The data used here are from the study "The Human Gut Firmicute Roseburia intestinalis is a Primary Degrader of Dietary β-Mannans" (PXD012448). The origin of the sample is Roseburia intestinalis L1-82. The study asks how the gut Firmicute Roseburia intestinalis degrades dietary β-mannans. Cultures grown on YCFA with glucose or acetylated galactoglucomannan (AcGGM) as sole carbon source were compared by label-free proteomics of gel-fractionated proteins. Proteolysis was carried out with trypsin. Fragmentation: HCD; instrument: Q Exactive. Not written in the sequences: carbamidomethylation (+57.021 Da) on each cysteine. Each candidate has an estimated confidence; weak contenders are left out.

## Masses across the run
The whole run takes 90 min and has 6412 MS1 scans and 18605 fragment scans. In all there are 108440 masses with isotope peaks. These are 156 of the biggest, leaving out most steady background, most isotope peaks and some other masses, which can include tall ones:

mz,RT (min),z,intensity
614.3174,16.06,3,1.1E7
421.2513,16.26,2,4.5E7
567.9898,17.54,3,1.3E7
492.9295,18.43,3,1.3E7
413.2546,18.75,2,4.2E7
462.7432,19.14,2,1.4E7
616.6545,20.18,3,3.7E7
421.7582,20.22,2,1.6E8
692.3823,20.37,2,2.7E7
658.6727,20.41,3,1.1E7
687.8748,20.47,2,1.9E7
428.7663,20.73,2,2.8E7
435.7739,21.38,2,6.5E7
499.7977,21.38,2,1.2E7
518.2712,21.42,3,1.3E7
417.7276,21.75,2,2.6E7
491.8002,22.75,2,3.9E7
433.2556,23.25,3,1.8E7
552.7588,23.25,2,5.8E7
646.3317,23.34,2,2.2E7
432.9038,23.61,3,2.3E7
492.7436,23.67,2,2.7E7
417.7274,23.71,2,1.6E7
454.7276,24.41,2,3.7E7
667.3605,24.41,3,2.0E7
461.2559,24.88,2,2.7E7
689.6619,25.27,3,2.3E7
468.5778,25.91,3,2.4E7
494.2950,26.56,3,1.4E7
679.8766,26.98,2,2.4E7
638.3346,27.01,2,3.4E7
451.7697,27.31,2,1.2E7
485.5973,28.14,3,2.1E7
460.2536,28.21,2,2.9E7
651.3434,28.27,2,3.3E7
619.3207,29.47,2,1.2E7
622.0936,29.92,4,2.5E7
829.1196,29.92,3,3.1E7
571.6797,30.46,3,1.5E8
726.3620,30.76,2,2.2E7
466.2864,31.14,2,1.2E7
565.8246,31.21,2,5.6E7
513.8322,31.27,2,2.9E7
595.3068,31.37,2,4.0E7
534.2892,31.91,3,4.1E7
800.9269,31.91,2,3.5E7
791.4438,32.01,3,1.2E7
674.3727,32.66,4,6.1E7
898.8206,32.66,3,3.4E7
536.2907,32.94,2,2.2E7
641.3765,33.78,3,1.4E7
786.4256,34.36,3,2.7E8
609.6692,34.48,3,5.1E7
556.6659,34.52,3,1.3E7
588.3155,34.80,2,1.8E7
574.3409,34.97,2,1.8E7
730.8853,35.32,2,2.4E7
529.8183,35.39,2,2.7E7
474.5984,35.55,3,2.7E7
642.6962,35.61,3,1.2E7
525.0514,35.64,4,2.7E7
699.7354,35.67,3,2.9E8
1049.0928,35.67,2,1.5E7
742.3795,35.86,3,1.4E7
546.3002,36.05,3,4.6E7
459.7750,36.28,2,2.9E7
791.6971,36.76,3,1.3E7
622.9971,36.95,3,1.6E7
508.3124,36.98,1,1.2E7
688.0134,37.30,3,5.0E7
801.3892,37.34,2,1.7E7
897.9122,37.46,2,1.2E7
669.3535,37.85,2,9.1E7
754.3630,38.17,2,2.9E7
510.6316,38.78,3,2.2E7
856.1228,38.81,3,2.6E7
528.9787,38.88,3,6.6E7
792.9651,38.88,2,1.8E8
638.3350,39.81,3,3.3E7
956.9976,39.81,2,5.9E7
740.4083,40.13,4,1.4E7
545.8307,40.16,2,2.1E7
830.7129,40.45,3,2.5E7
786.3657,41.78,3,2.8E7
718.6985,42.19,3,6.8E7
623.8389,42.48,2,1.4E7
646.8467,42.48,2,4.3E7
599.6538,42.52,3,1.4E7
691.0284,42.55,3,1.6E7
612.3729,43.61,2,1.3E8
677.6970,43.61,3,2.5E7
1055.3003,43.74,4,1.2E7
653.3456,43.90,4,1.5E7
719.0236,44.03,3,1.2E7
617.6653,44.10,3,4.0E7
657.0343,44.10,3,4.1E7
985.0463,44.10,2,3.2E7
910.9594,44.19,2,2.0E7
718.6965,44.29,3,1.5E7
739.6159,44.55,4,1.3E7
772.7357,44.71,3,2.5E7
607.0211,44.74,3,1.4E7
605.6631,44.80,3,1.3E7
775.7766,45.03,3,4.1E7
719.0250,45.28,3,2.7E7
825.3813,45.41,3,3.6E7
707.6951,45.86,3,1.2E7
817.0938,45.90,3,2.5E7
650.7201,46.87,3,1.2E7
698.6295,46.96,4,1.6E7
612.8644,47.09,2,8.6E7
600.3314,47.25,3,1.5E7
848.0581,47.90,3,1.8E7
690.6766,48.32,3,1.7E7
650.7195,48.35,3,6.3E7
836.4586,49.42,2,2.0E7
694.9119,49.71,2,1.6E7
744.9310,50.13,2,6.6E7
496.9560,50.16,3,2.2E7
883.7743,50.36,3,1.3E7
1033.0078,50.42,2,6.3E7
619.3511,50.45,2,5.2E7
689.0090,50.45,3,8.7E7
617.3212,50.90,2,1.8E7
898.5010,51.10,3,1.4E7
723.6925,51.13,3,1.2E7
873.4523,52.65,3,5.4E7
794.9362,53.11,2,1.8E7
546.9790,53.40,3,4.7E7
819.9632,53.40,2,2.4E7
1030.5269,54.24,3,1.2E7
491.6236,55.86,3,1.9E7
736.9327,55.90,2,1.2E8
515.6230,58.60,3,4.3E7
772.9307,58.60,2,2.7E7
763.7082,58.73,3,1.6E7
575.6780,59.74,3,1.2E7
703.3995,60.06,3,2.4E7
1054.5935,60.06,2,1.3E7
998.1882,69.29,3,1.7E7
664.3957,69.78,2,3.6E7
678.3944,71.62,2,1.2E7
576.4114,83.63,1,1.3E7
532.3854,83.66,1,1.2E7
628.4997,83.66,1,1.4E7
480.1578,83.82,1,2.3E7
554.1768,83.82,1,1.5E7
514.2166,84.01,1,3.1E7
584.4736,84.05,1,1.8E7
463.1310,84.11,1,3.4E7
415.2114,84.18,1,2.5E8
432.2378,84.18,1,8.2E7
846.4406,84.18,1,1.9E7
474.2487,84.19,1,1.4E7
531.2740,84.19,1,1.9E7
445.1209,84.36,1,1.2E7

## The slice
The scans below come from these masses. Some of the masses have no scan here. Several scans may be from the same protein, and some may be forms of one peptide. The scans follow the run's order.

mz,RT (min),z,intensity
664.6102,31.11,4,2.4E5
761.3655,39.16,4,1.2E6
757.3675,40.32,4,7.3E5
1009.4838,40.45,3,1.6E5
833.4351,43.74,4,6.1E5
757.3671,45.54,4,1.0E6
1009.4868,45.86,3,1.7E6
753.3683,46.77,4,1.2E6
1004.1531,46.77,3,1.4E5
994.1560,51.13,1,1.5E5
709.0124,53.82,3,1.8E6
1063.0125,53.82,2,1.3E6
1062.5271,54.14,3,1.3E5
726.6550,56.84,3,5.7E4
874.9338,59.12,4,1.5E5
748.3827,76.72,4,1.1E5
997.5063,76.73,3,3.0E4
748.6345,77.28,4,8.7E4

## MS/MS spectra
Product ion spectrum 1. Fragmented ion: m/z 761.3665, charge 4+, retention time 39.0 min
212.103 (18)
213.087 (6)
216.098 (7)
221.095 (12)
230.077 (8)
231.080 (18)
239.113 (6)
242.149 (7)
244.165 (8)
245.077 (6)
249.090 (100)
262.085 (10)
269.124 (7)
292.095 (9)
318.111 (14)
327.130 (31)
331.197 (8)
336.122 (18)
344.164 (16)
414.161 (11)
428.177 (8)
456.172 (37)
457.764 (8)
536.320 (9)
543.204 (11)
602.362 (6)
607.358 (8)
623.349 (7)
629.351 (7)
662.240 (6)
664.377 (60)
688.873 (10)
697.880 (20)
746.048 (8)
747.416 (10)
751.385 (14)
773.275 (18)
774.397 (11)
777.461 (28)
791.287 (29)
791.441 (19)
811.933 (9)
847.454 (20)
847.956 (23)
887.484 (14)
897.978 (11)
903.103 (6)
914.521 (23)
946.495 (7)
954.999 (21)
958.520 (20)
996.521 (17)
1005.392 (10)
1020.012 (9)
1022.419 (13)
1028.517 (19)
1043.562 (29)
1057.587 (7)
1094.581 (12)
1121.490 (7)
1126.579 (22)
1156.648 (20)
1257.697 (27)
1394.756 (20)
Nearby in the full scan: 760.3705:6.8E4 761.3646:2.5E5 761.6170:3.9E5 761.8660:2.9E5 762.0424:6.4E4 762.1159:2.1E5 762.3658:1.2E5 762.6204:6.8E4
What it could be:
#1 M[Oxidation]TSPNDEPVM[Oxidation]NTAEVHTIEHLGATFLR, 99%
What each peak is: y4 = 536.320 | y5 = 607.358 | y6 = 664.377 | y7 = 777.461 | y8 = 914.521 | y8++ = 457.764 | y9 = 1043.562 | y10 = 1156.648 | y11 = 1257.697 | y11++ = 629.351 | y12 = 1394.756 | y12++ = 697.880 | y13++ = 747.416 | y14++ = 811.933 | y15++ = 847.454 | y16++ = 897.978 | y17++ = 954.999 | y18++ = 1028.517 | y20++ = 1126.579 | y20+++ = 751.385 | y24+++ = 903.103 | b2 = 249.090 | b3 = 336.122 | b6 = 662.240 | b7 = 791.287 | y12-H2O++ = 688.873 | y18-CH4SO++ = 996.521 | y18-NH3++ = 1020.012 | y20-CH4SO++ = 1094.581 | b2-H2O = 231.080 | b3-H2O = 318.111 | b7-H2O = 773.275 | a2 = 221.095 | PN internal = 212.103 | NT internal = 216.098 | ND internal = 230.077 | HT internal = 239.113 | LGA internal = 242.149 | DE internal = 245.077 | M[Oxidation]N internal = 262.085 | PND internal = 327.130 | PVM[Oxidation] internal = 344.164 | SPND internal = 414.161 | PNDE internal = 456.172 | y15++ M+1 = 847.956

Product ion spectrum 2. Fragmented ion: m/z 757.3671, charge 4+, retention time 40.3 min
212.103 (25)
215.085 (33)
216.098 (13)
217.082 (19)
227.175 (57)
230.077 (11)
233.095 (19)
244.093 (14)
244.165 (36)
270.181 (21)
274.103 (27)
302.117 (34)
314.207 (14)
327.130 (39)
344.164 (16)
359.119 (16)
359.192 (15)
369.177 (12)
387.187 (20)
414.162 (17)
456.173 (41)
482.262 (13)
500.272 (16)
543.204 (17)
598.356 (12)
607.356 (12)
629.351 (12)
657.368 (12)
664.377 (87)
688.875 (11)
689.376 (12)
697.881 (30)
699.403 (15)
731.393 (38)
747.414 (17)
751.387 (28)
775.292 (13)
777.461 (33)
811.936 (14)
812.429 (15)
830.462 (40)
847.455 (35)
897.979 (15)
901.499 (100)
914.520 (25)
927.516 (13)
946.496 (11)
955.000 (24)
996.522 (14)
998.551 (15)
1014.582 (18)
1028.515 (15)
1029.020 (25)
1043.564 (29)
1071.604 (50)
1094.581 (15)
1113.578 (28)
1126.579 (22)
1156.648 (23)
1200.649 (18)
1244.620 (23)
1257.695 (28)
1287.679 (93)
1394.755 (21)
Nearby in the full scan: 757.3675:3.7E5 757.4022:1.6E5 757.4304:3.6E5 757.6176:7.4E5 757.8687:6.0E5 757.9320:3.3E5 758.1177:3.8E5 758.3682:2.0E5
Relative to scan 1, this peptide measures about 16.00 Da lighter. Shared peaks include that scan's y13++, y14++, y15++, y16++, y17++, y18++, y20++ and y20+++. Shifted by that mass: scan 1's b2 to 233.095, b7 to 775.292.
What it could be:
#1 MTSPNDEPVM[Oxidation]NTAEVHTIEHLGATFLR, 99%
What each peak is: y5 = 607.356 | y6 = 664.377 | y7 = 777.461 | y8 = 914.520 | y9 = 1043.564 | y10 = 1156.648 | y11 = 1257.695 | y11++ = 629.351 | y12 = 1394.755 | y12++ = 697.881 | y13++ = 747.414 | y14++ = 811.936 | y15++ = 847.455 | y16++ = 897.979 | y17++ = 955.000 | y18++ = 1028.515 | y20++ = 1126.579 | y20+++ = 751.387 | b2 = 233.095 | b7 = 775.292 | y12-H2O++ = 688.875 | y18-CH4SO++ = 996.522 | y20-CH4SO++ = 1094.581 | b2-H2O = 215.085 | b3-H2O = 302.117 | PND internal = 327.130 | PVM[Oxidation] internal = 344.164 | NDE internal = 359.119 | SPND internal = 414.162 | PNDE internal = 456.173 | y12-H2O++ M+1 = 689.376 | y18++ M+1 = 1029.020

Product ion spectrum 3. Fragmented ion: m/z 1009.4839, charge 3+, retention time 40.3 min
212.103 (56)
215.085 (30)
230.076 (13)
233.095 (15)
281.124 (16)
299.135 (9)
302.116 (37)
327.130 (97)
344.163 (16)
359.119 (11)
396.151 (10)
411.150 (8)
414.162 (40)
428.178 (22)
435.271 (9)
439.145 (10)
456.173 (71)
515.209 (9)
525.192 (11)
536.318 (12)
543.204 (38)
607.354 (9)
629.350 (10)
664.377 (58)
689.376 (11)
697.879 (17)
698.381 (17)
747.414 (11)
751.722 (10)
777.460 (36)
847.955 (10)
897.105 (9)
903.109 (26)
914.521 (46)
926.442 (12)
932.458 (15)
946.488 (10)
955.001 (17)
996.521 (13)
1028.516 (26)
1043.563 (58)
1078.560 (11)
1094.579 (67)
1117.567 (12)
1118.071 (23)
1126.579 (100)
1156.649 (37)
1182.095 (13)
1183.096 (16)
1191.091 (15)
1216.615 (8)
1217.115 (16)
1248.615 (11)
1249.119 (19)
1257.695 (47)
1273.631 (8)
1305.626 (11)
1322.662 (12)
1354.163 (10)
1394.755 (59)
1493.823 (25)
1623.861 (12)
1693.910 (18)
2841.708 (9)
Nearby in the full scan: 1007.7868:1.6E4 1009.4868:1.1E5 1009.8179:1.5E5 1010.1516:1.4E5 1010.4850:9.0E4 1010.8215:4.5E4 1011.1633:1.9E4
The same neutral mass as scan 2, at another charge and at about the same time. The peaks in common include scan 2's y11, y11++, y12, y12++, y13++, y17++, y18++ and y20++.
What it could be:
#1 MTSPNDEPVM[Oxidation]NTAEVHTIEHLGATFLR, 99%
What each peak is: y3 = 435.271 | y4 = 536.318 | y5 = 607.354 | y6 = 664.377 | y7 = 777.460 | y8 = 914.521 | y9 = 1043.563 | y10 = 1156.649 | y11 = 1257.695 | y11++ = 629.350 | y12 = 1394.755 | y12++ = 697.879 | y13 = 1493.823 | y13++ = 747.414 | y15 = 1693.910 | y17++ = 955.001 | y18++ = 1028.516 | y20++ = 1126.579 | y21++ = 1191.091 | y22++ = 1248.615 | y23++ = 1305.626 | y24++ = 1354.163 | y24+++ = 903.109 | b2 = 233.095 | y17-NH3++ = 946.488 | y18-CH4SO++ = 996.521 | y20-CH4SO++ = 1094.579 | y20-H2O++ = 1117.567 | y20-NH3++ = 1118.071 | y21-H2O++ = 1182.095 | y22-CH4SO++ = 1216.615 | y23-CH4SO++ = 1273.631 | b2-H2O = 215.085 | b3-H2O = 302.116 | PN internal = 212.103 | ND internal = 230.076 | SPN-H2O internal = 281.124 | SPN internal = 299.135 | PND internal = 327.130 | PVM[Oxidation] internal = 344.163 | NDE internal = 359.119 | SPND internal = 414.162 | PNDE internal = 456.173 | y12++ M+1 = 698.381 | y22-CH4SO++ M+1 = 1217.115 | y22++ M+1 = 1249.119

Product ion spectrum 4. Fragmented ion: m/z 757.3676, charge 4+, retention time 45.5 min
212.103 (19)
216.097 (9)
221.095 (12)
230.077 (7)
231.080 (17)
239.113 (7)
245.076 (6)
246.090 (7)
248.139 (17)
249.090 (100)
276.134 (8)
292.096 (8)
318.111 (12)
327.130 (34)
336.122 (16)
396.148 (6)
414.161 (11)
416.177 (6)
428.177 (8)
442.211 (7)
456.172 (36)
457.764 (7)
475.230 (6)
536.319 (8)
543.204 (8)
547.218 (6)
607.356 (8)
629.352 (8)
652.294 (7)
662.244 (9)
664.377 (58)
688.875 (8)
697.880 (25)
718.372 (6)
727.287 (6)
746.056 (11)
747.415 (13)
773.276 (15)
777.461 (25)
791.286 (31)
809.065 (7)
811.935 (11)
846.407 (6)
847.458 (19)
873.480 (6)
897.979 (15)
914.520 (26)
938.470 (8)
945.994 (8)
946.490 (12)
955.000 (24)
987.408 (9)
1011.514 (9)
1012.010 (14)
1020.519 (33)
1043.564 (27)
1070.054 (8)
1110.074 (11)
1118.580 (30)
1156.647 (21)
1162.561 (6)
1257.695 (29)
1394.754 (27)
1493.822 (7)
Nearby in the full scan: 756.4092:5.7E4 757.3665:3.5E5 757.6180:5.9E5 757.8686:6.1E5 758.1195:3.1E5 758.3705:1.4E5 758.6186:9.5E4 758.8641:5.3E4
The same precursor as scan 2, but 5 min later. A modification may sit on another residue here, which would move the fragments between the two sites. The peaks in common include scan 2's y11++, y12, y12++, y13++, y14++, y15++, y16++ and y17++.
What it could be:
#1 M[Oxidation]TSPNDEPVMNTAEVHTIEHLGATFLR, 99%
What each peak is: y4 = 536.319 | y5 = 607.356 | y6 = 664.377 | y7 = 777.461 | y8 = 914.520 | y8++ = 457.764 | y9 = 1043.564 | y10 = 1156.647 | y11 = 1257.695 | y11++ = 629.352 | y12 = 1394.754 | y12++ = 697.880 | y13 = 1493.822 | y13++ = 747.415 | y14++ = 811.935 | y15++ = 847.458 | y16++ = 897.979 | y17++ = 955.000 | y18++ = 1020.519 | y19++ = 1070.054 | y20++ = 1118.580 | y20+++ = 746.056 | b2 = 249.090 | b3 = 336.122 | b5 = 547.218 | b6 = 662.244 | b7 = 791.286 | b9 = 987.408 | y12-H2O++ = 688.875 | y17-H2O++ = 945.994 | y17-NH3++ = 946.490 | y18-H2O++ = 1011.514 | y18-NH3++ = 1012.010 | y20-NH3++ = 1110.074 | b2-H2O = 231.080 | b3-H2O = 318.111 | b7-CH4SO = 727.287 | b7-H2O = 773.276 | a2 = 221.095 | PN internal = 212.103 | NT internal = 216.097 | ND internal = 230.077 | HT internal = 239.113 | DE internal = 245.076 | MN internal = 246.090 | PND internal = 327.130 | SPND internal = 414.161 | NTAE internal = 416.177 | PVMN internal = 442.211 | PNDE internal = 456.172 | PNDEPV internal = 652.294

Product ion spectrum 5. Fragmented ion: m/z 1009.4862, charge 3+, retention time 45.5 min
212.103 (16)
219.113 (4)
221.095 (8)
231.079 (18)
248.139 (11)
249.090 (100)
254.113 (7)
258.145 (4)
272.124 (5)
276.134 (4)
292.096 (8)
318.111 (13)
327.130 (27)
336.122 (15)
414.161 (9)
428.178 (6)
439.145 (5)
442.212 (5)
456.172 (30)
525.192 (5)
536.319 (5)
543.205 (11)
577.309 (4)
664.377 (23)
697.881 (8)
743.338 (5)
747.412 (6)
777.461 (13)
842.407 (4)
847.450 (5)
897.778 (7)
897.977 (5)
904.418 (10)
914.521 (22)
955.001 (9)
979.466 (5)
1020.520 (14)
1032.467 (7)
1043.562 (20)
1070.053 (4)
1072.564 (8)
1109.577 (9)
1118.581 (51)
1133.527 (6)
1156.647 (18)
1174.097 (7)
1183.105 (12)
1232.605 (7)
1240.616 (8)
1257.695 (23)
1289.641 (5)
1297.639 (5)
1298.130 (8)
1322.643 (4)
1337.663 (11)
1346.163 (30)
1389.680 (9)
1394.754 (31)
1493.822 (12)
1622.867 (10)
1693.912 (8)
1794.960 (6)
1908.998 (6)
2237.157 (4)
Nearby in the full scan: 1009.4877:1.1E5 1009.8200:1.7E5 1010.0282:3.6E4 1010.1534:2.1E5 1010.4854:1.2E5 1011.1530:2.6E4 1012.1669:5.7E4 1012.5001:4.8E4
The same neutral mass as scan 2, at another charge, but 5 min later. A modification may sit on another residue here, which would move the fragments between the two sites. Shared peaks include that scan's y10, y11, y12, y12++, y13++, y15++, y16++ and y17++.
What it could be:
#1 M[Oxidation]TSPNDEPVMNTAEVHTIEHLGATFLR, 99%
What each peak is: y4 = 536.319 | y6 = 664.377 | y7 = 777.461 | y8 = 914.521 | y9 = 1043.562 | y10 = 1156.647 | y11 = 1257.695 | y12 = 1394.754 | y12++ = 697.881 | y13 = 1493.822 | y13++ = 747.412 | y14 = 1622.867 | y15 = 1693.912 | y15++ = 847.450 | y16 = 1794.960 | y16++ = 897.977 | y17 = 1908.998 | y17++ = 955.001 | y18++ = 1020.520 | y19++ = 1070.053 | y20++ = 1118.581 | y21++ = 1183.105 | y22++ = 1240.616 | y23++ = 1297.639 | y24++ = 1346.163 | y24+++ = 897.778 | y25++ = 1389.680 | b2 = 249.090 | b3 = 336.122 | y20-H2O++ = 1109.577 | y21-H2O++ = 1174.097 | b2-H2O = 231.079 | b3-CH4SO = 272.124 | b3-H2O = 318.111 | a2 = 221.095 | PN internal = 212.103 | PND internal = 327.130 | SPND internal = 414.161 | PVMN internal = 442.212 | PNDE internal = 456.172 | y23++ M+1 = 1298.130

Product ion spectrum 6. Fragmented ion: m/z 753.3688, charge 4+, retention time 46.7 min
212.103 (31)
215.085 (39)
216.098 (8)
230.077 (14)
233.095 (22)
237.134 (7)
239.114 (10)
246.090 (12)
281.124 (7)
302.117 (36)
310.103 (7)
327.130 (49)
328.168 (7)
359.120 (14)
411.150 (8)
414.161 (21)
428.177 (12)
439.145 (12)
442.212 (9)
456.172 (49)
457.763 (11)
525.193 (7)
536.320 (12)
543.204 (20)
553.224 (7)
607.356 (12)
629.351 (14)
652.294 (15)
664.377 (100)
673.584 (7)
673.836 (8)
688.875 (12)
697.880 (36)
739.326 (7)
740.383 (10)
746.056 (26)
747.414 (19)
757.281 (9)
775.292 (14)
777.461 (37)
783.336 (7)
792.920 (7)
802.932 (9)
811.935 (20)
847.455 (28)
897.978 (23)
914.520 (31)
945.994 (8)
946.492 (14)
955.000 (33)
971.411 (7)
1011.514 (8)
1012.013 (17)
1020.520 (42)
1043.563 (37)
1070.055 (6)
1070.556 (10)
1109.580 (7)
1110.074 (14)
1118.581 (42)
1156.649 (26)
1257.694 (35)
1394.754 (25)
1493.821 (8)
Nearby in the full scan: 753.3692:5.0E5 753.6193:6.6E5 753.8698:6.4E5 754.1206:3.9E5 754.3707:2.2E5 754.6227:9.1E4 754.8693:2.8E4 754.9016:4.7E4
Against scan 3, this peptide measures about 15.98 Da lighter. The peaks in common include that scan's y10, y11, y11++, y12, y12++, y13, y13++ and y17++. Moved by the same mass, divided by the ion's charge: scan 3's y18++ to 1020.520, y20++ to 1118.581.
What it could be:
#1 MTSPNDEPVMNTAEVHTIEHLGATFLR, 99%
What each peak is: y4 = 536.320 | y5 = 607.356 | y6 = 664.377 | y7 = 777.461 | y8 = 914.520 | y8++ = 457.763 | y9 = 1043.563 | y10 = 1156.649 | y11 = 1257.694 | y11++ = 629.351 | y12 = 1394.754 | y12++ = 697.880 | y13 = 1493.821 | y13++ = 747.414 | y14++ = 811.935 | y15++ = 847.455 | y16++ = 897.978 | y17++ = 955.000 | y18++ = 1020.520 | y19++ = 1070.055 | y20++ = 1118.581 | y20+++ = 746.056 | y24++++ = 673.584 | b2 = 233.095 | b7 = 775.292 | b9 = 971.411 | y12-H2O++ = 688.875 | y14-H2O++ = 802.932 | y17-H2O++ = 945.994 | y17-NH3++ = 946.492 | y18-H2O++ = 1011.514 | y18-NH3++ = 1012.013 | y20-H2O++ = 1109.580 | y20-NH3++ = 1110.074 | b2-H2O = 215.085 | b3-H2O = 302.117 | b7-H2O = 757.281 | PN internal = 212.103 | NT internal = 216.098 | ND internal = 230.077 | VH internal = 237.134 | HT internal = 239.114 | MN internal = 246.090 | PND internal = 327.130 | PVM internal = 328.168 | NDE internal = 359.120 | SPND internal = 414.161 | PVMN internal = 442.212 | PNDE internal = 456.172 | PNDEP internal = 553.224 | PNDEPV internal = 652.294 | y24++++ M+1 = 673.836 | y19++ M+1 = 1070.556

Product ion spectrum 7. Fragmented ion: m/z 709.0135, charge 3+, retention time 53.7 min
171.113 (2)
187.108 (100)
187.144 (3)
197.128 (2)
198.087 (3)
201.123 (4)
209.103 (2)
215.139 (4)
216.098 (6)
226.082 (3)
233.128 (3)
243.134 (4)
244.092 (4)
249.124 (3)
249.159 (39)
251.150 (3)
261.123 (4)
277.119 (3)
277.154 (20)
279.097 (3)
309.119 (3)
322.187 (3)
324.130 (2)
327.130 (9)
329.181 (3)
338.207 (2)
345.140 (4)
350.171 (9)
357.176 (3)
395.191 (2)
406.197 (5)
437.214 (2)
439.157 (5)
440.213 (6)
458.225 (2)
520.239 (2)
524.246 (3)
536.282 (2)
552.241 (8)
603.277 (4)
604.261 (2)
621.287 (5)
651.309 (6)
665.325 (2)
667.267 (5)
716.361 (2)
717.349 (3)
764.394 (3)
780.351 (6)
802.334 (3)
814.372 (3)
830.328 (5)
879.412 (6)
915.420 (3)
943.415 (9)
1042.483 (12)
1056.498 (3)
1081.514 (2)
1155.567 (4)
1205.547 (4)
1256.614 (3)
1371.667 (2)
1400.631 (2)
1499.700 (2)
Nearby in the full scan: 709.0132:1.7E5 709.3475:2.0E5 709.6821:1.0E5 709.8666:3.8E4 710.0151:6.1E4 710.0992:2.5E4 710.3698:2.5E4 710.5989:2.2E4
What it could be:
#1 YLENTLYDIDDAHLVYPA, 90%
What each peak is: y2 = 187.108 | y3 = 350.171 | b2 = 277.154 | b3 = 406.197 | b4 = 520.239 | b5 = 621.287 | b5-H2O = 603.277 | b5-NH3 = 604.261 | b6-H2O = 716.361 | b6-NH3 = 717.349 | a2 = 249.159 | TL-CO internal = 187.144 | TL-H2O internal = 197.128 | NT-H2O internal = 198.087 | AH internal = 209.103 | TL internal = 215.139 | NT internal = 216.098 | EN-H2O internal = 226.082 | YP-CO internal = 233.128 | LE internal = 243.134 | EN internal = 244.092 | HL internal = 251.150 | YP internal = 261.123 | YD internal = 279.097 | AHL internal = 322.187 | DAH internal = 324.130 | ENT-H2O internal = 327.130 | NTL internal = 329.181 | ENT internal = 345.140 | LEN internal = 357.176 | DAHL internal = 437.214 | DDAH internal = 439.157 | LENT internal = 458.225

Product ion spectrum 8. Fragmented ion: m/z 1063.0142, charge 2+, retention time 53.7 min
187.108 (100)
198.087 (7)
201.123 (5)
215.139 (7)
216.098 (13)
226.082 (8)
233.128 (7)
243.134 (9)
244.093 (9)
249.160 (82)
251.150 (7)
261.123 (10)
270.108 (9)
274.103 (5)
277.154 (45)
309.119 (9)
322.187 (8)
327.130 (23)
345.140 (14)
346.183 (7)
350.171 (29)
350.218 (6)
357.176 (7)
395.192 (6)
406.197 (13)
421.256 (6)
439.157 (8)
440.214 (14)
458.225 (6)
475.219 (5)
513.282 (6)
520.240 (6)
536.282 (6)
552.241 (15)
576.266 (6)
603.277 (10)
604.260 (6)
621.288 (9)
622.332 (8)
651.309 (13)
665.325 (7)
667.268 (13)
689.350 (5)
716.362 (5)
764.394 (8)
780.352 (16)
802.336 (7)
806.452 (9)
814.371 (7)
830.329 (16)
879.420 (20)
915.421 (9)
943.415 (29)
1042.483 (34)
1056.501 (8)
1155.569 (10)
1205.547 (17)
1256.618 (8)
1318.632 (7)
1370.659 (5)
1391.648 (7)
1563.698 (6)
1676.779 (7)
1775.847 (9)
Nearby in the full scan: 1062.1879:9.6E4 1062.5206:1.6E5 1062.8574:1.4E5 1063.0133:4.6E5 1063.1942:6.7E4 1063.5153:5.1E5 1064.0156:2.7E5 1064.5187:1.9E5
Same neutral mass as scan 7, at another charge and at about the same time. The peaks in common include scan 7's b2, b3, b4, b5, y2 and y3.
What it could be:
#1 YLENTLYDIDDAHLVYPA, 99%
What each peak is: y2 = 187.108 | y3 = 350.171 | y12 = 1391.648 | b2 = 277.154 | b3 = 406.197 | b4 = 520.240 | b5 = 621.288 | b13 = 1563.698 | b14 = 1676.779 | b15 = 1775.847 | b5-H2O = 603.277 | b5-NH3 = 604.260 | b6-H2O = 716.362 | b7-H2O = 879.420 | a2 = 249.160 | NT-H2O internal = 198.087 | TL internal = 215.139 | NT internal = 216.098 | EN-H2O internal = 226.082 | YP-CO internal = 233.128 | LE internal = 243.134 | EN internal = 244.093 | HL internal = 251.150 | YP internal = 261.123 | AHL internal = 322.187 | ENT-H2O internal = 327.130 | ENT internal = 345.140 | HLV internal = 350.218 | LEN internal = 357.176 | AHLV internal = 421.256 | DDAH internal = 439.157 | LENT internal = 458.225 | HLVY internal = 513.282

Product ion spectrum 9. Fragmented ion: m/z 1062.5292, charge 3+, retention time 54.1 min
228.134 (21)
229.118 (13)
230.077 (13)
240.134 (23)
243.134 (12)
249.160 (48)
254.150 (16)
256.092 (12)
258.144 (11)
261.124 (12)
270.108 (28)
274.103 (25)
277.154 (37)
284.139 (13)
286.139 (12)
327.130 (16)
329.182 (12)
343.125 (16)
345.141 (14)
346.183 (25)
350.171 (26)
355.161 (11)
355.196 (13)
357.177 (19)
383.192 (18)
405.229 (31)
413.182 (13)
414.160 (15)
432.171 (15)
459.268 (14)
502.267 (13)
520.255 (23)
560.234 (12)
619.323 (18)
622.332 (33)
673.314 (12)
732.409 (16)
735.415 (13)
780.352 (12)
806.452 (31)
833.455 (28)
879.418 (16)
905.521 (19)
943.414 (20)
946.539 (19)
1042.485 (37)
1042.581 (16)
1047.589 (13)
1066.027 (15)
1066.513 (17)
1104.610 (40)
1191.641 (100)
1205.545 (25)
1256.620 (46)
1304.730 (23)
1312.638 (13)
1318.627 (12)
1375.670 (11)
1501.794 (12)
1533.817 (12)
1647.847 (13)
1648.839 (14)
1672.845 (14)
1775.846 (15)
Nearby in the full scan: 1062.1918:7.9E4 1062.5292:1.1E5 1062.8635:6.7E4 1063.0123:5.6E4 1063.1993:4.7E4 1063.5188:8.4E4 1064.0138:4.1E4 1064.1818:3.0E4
What it could be: not identified

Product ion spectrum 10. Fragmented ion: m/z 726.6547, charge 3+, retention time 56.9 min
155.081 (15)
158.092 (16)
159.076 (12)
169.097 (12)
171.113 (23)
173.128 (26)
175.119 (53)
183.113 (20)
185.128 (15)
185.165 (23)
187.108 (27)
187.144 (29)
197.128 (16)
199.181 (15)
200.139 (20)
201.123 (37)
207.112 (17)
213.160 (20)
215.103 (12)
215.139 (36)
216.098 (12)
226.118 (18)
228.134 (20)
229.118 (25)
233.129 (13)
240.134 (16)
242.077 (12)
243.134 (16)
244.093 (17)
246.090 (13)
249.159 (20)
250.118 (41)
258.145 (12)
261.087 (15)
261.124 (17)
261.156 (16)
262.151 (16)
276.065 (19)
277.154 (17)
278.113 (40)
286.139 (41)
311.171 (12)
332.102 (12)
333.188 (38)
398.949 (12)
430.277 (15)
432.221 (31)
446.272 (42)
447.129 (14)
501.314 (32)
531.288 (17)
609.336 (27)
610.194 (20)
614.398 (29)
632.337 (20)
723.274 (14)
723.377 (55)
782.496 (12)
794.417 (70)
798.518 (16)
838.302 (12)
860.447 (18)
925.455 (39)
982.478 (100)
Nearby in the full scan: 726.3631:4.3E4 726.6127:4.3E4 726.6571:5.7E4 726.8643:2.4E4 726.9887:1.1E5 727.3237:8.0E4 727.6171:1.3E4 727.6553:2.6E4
What it could be:
#1 DCGNYLDMNLGMANYLASR, 99%
What each peak is: y1 = 175.119 | y2 = 262.151 | y3 = 333.188 | y4 = 446.272 | y5 = 609.336 | y6 = 723.377 | y7 = 794.417 | y8 = 925.455 | y9 = 982.478 | b2 = 276.065 | b4 = 447.129 | b5 = 610.194 | b6 = 723.274 | b7 = 838.302 | y1-NH3 = 158.092 | CGN internal = 332.102

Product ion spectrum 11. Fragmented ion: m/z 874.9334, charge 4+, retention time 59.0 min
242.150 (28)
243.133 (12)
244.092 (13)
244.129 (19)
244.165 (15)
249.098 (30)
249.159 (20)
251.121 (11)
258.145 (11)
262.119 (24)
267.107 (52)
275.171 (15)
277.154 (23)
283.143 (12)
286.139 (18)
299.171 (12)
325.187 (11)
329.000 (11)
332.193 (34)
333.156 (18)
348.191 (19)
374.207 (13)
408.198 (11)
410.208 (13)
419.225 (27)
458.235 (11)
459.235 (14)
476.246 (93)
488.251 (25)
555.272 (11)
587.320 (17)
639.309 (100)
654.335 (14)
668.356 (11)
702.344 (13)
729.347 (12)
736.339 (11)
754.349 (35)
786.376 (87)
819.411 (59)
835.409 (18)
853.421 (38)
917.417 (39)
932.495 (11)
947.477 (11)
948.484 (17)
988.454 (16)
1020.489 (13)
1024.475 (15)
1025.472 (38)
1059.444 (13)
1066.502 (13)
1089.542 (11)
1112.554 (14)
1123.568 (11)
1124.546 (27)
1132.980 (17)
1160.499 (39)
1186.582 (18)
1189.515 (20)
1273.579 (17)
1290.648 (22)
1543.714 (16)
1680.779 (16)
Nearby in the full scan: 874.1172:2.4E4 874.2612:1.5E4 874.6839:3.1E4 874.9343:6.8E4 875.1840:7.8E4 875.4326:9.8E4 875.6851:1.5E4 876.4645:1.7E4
What it could be: not identified

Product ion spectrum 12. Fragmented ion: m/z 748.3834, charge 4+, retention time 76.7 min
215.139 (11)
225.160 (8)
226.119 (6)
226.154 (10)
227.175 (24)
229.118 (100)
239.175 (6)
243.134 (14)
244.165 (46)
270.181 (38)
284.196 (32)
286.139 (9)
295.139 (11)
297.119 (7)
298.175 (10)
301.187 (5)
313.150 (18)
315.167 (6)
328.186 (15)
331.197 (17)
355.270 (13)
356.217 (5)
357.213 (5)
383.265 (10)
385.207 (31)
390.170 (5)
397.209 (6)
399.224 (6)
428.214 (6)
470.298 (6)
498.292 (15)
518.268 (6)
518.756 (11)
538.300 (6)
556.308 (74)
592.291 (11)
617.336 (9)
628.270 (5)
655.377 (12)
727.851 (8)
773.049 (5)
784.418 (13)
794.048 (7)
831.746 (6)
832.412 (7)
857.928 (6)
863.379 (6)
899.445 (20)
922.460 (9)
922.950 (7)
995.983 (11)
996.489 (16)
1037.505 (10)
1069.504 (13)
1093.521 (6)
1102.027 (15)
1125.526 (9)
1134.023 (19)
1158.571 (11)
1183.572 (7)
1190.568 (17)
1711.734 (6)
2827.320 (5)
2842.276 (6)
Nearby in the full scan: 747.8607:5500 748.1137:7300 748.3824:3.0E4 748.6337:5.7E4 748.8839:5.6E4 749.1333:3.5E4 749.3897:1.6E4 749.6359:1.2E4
What it could be:
#1 DIVGLIIEM[Oxidation]FEFIRDFHDEVPGASPK, 99%
What each peak is: y2 = 244.165 | y3 = 331.197 | y6 = 556.308 | y7 = 655.377 | y8 = 784.418 | y9 = 899.445 | y10++ = 518.756 | y11 = 1183.572 | y11++ = 592.291 | y13++ = 727.851 | y15++ = 857.928 | y17++ = 995.983 | y18++ = 1069.504 | y19++ = 1134.023 | y20++ = 1190.568 | y20+++ = 794.048 | y21+++ = 831.746 | b2 = 229.118 | b3 = 328.186 | b4 = 385.207 | b5 = 498.292 | y2-H2O = 226.154 | y6-H2O = 538.300 | y18-CH4SO++ = 1037.505 | y19-CH4SO++ = 1102.027 | y20-CH4SO++ = 1158.571 | a4 = 357.213 | a5 = 470.298 | IE-CO internal = 215.139 | PGA internal = 226.119 | LI internal = 227.175 | IE internal = 243.134 | IVG internal = 270.181 | GLI internal = 284.196 | PGAS internal = 313.150 | IIE internal = 356.217 | IVGL internal = 383.265 | IEM[Oxidation] internal = 390.170 | y17++ M+1 = 996.489

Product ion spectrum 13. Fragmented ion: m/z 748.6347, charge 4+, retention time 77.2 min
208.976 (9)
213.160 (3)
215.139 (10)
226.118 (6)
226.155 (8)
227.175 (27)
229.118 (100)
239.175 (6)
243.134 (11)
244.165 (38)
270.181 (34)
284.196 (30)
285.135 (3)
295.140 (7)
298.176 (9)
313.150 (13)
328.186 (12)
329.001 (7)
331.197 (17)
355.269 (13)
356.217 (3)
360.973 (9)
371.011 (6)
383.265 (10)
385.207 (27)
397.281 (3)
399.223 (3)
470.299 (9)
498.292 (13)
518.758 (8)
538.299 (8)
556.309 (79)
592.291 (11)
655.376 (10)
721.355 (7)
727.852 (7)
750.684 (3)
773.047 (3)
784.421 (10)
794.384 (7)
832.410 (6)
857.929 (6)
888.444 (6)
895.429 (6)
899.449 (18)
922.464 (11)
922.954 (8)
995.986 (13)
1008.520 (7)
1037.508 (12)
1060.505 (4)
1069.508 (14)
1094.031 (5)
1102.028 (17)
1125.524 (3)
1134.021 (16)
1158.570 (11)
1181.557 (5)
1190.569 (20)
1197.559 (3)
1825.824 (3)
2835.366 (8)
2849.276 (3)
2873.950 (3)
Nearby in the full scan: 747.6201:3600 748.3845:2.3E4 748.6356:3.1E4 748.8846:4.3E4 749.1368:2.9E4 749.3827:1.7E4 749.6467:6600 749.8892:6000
What it could be:
#1 DIVGLIIEM[Oxidation]FEFIRDFHDEVPGASPK as its M+1 isotope, 99%
What each peak is: y2 = 244.165 | y3 = 331.197 | y6 = 556.309 | y7 = 655.376 | y8 = 784.421 | y9 = 899.449 | y10++ = 518.758 | y11++ = 592.291 | y13++ = 727.852 | y15++ = 857.929 | y17++ = 995.986 | y18++ = 1069.508 | y19++ = 1134.021 | y20++ = 1190.569 | y23+++ = 888.444 | b2 = 229.118 | b3 = 328.186 | b4 = 385.207 | b5 = 498.292 | y2-H2O = 226.155 | y6-H2O = 538.299 | y18-CH4SO++ = 1037.508 | y18-H2O++ = 1060.505 | y19-CH4SO++ = 1102.028 | y20-CH4SO++ = 1158.570 | y20-H2O++ = 1181.557 | a5 = 470.299 | IV internal = 213.160 | IE-CO internal = 215.139 | PGA internal = 226.118 | LI internal = 227.175 | IE internal = 243.134 | IVG internal = 270.181 | GLI internal = 284.196 | FH internal = 285.135 | PGAS internal = 313.150 | IIE internal = 356.217 | IVGL internal = 383.265 | GLII internal = 397.281

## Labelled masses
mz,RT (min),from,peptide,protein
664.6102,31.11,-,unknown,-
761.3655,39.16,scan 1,M[Oxidation]TSPNDEPVM[Oxidation]NTAEVHTIEHLGATFLR,luxS
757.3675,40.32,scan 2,MTSPNDEPVM[Oxidation]NTAEVHTIEHLGATFLR,luxS
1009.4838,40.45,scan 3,MTSPNDEPVM[Oxidation]NTAEVHTIEHLGATFLR,luxS
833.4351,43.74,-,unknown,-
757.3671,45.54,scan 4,M[Oxidation]TSPNDEPVMNTAEVHTIEHLGATFLR,luxS
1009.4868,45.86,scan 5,M[Oxidation]TSPNDEPVMNTAEVHTIEHLGATFLR,luxS
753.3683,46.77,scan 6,MTSPNDEPVMNTAEVHTIEHLGATFLR,luxS
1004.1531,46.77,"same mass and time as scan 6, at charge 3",MTSPNDEPVMNTAEVHTIEHLGATFLR,luxS
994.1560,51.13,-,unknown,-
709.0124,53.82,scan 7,YLENTLYDIDDAHLVYPA,luxS
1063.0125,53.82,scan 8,YLENTLYDIDDAHLVYPA,luxS
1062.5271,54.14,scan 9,unknown,-
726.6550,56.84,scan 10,DCGNYLDMNLGMANYLASR,luxS
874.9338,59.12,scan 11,unknown,-
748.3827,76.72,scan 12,DIVGLIIEM[Oxidation]FEFIRDFHDEVPGASPK,luxS
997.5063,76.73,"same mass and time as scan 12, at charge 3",DIVGLIIEM[Oxidation]FEFIRDFHDEVPGASPK,luxS
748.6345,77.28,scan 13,DIVGLIIEM[Oxidation]FEFIRDFHDEVPGASPK as its M+1 isotope,luxS

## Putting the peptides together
- Scans 1, 2, 3, 4, 5, 6, 7, 8, 10, 12 and 13: 4 peptides of S-ribosylhomocysteine lyase (luxS, C7GD57). These scans cover residues 38-64 and 97-159 of its 159 residues.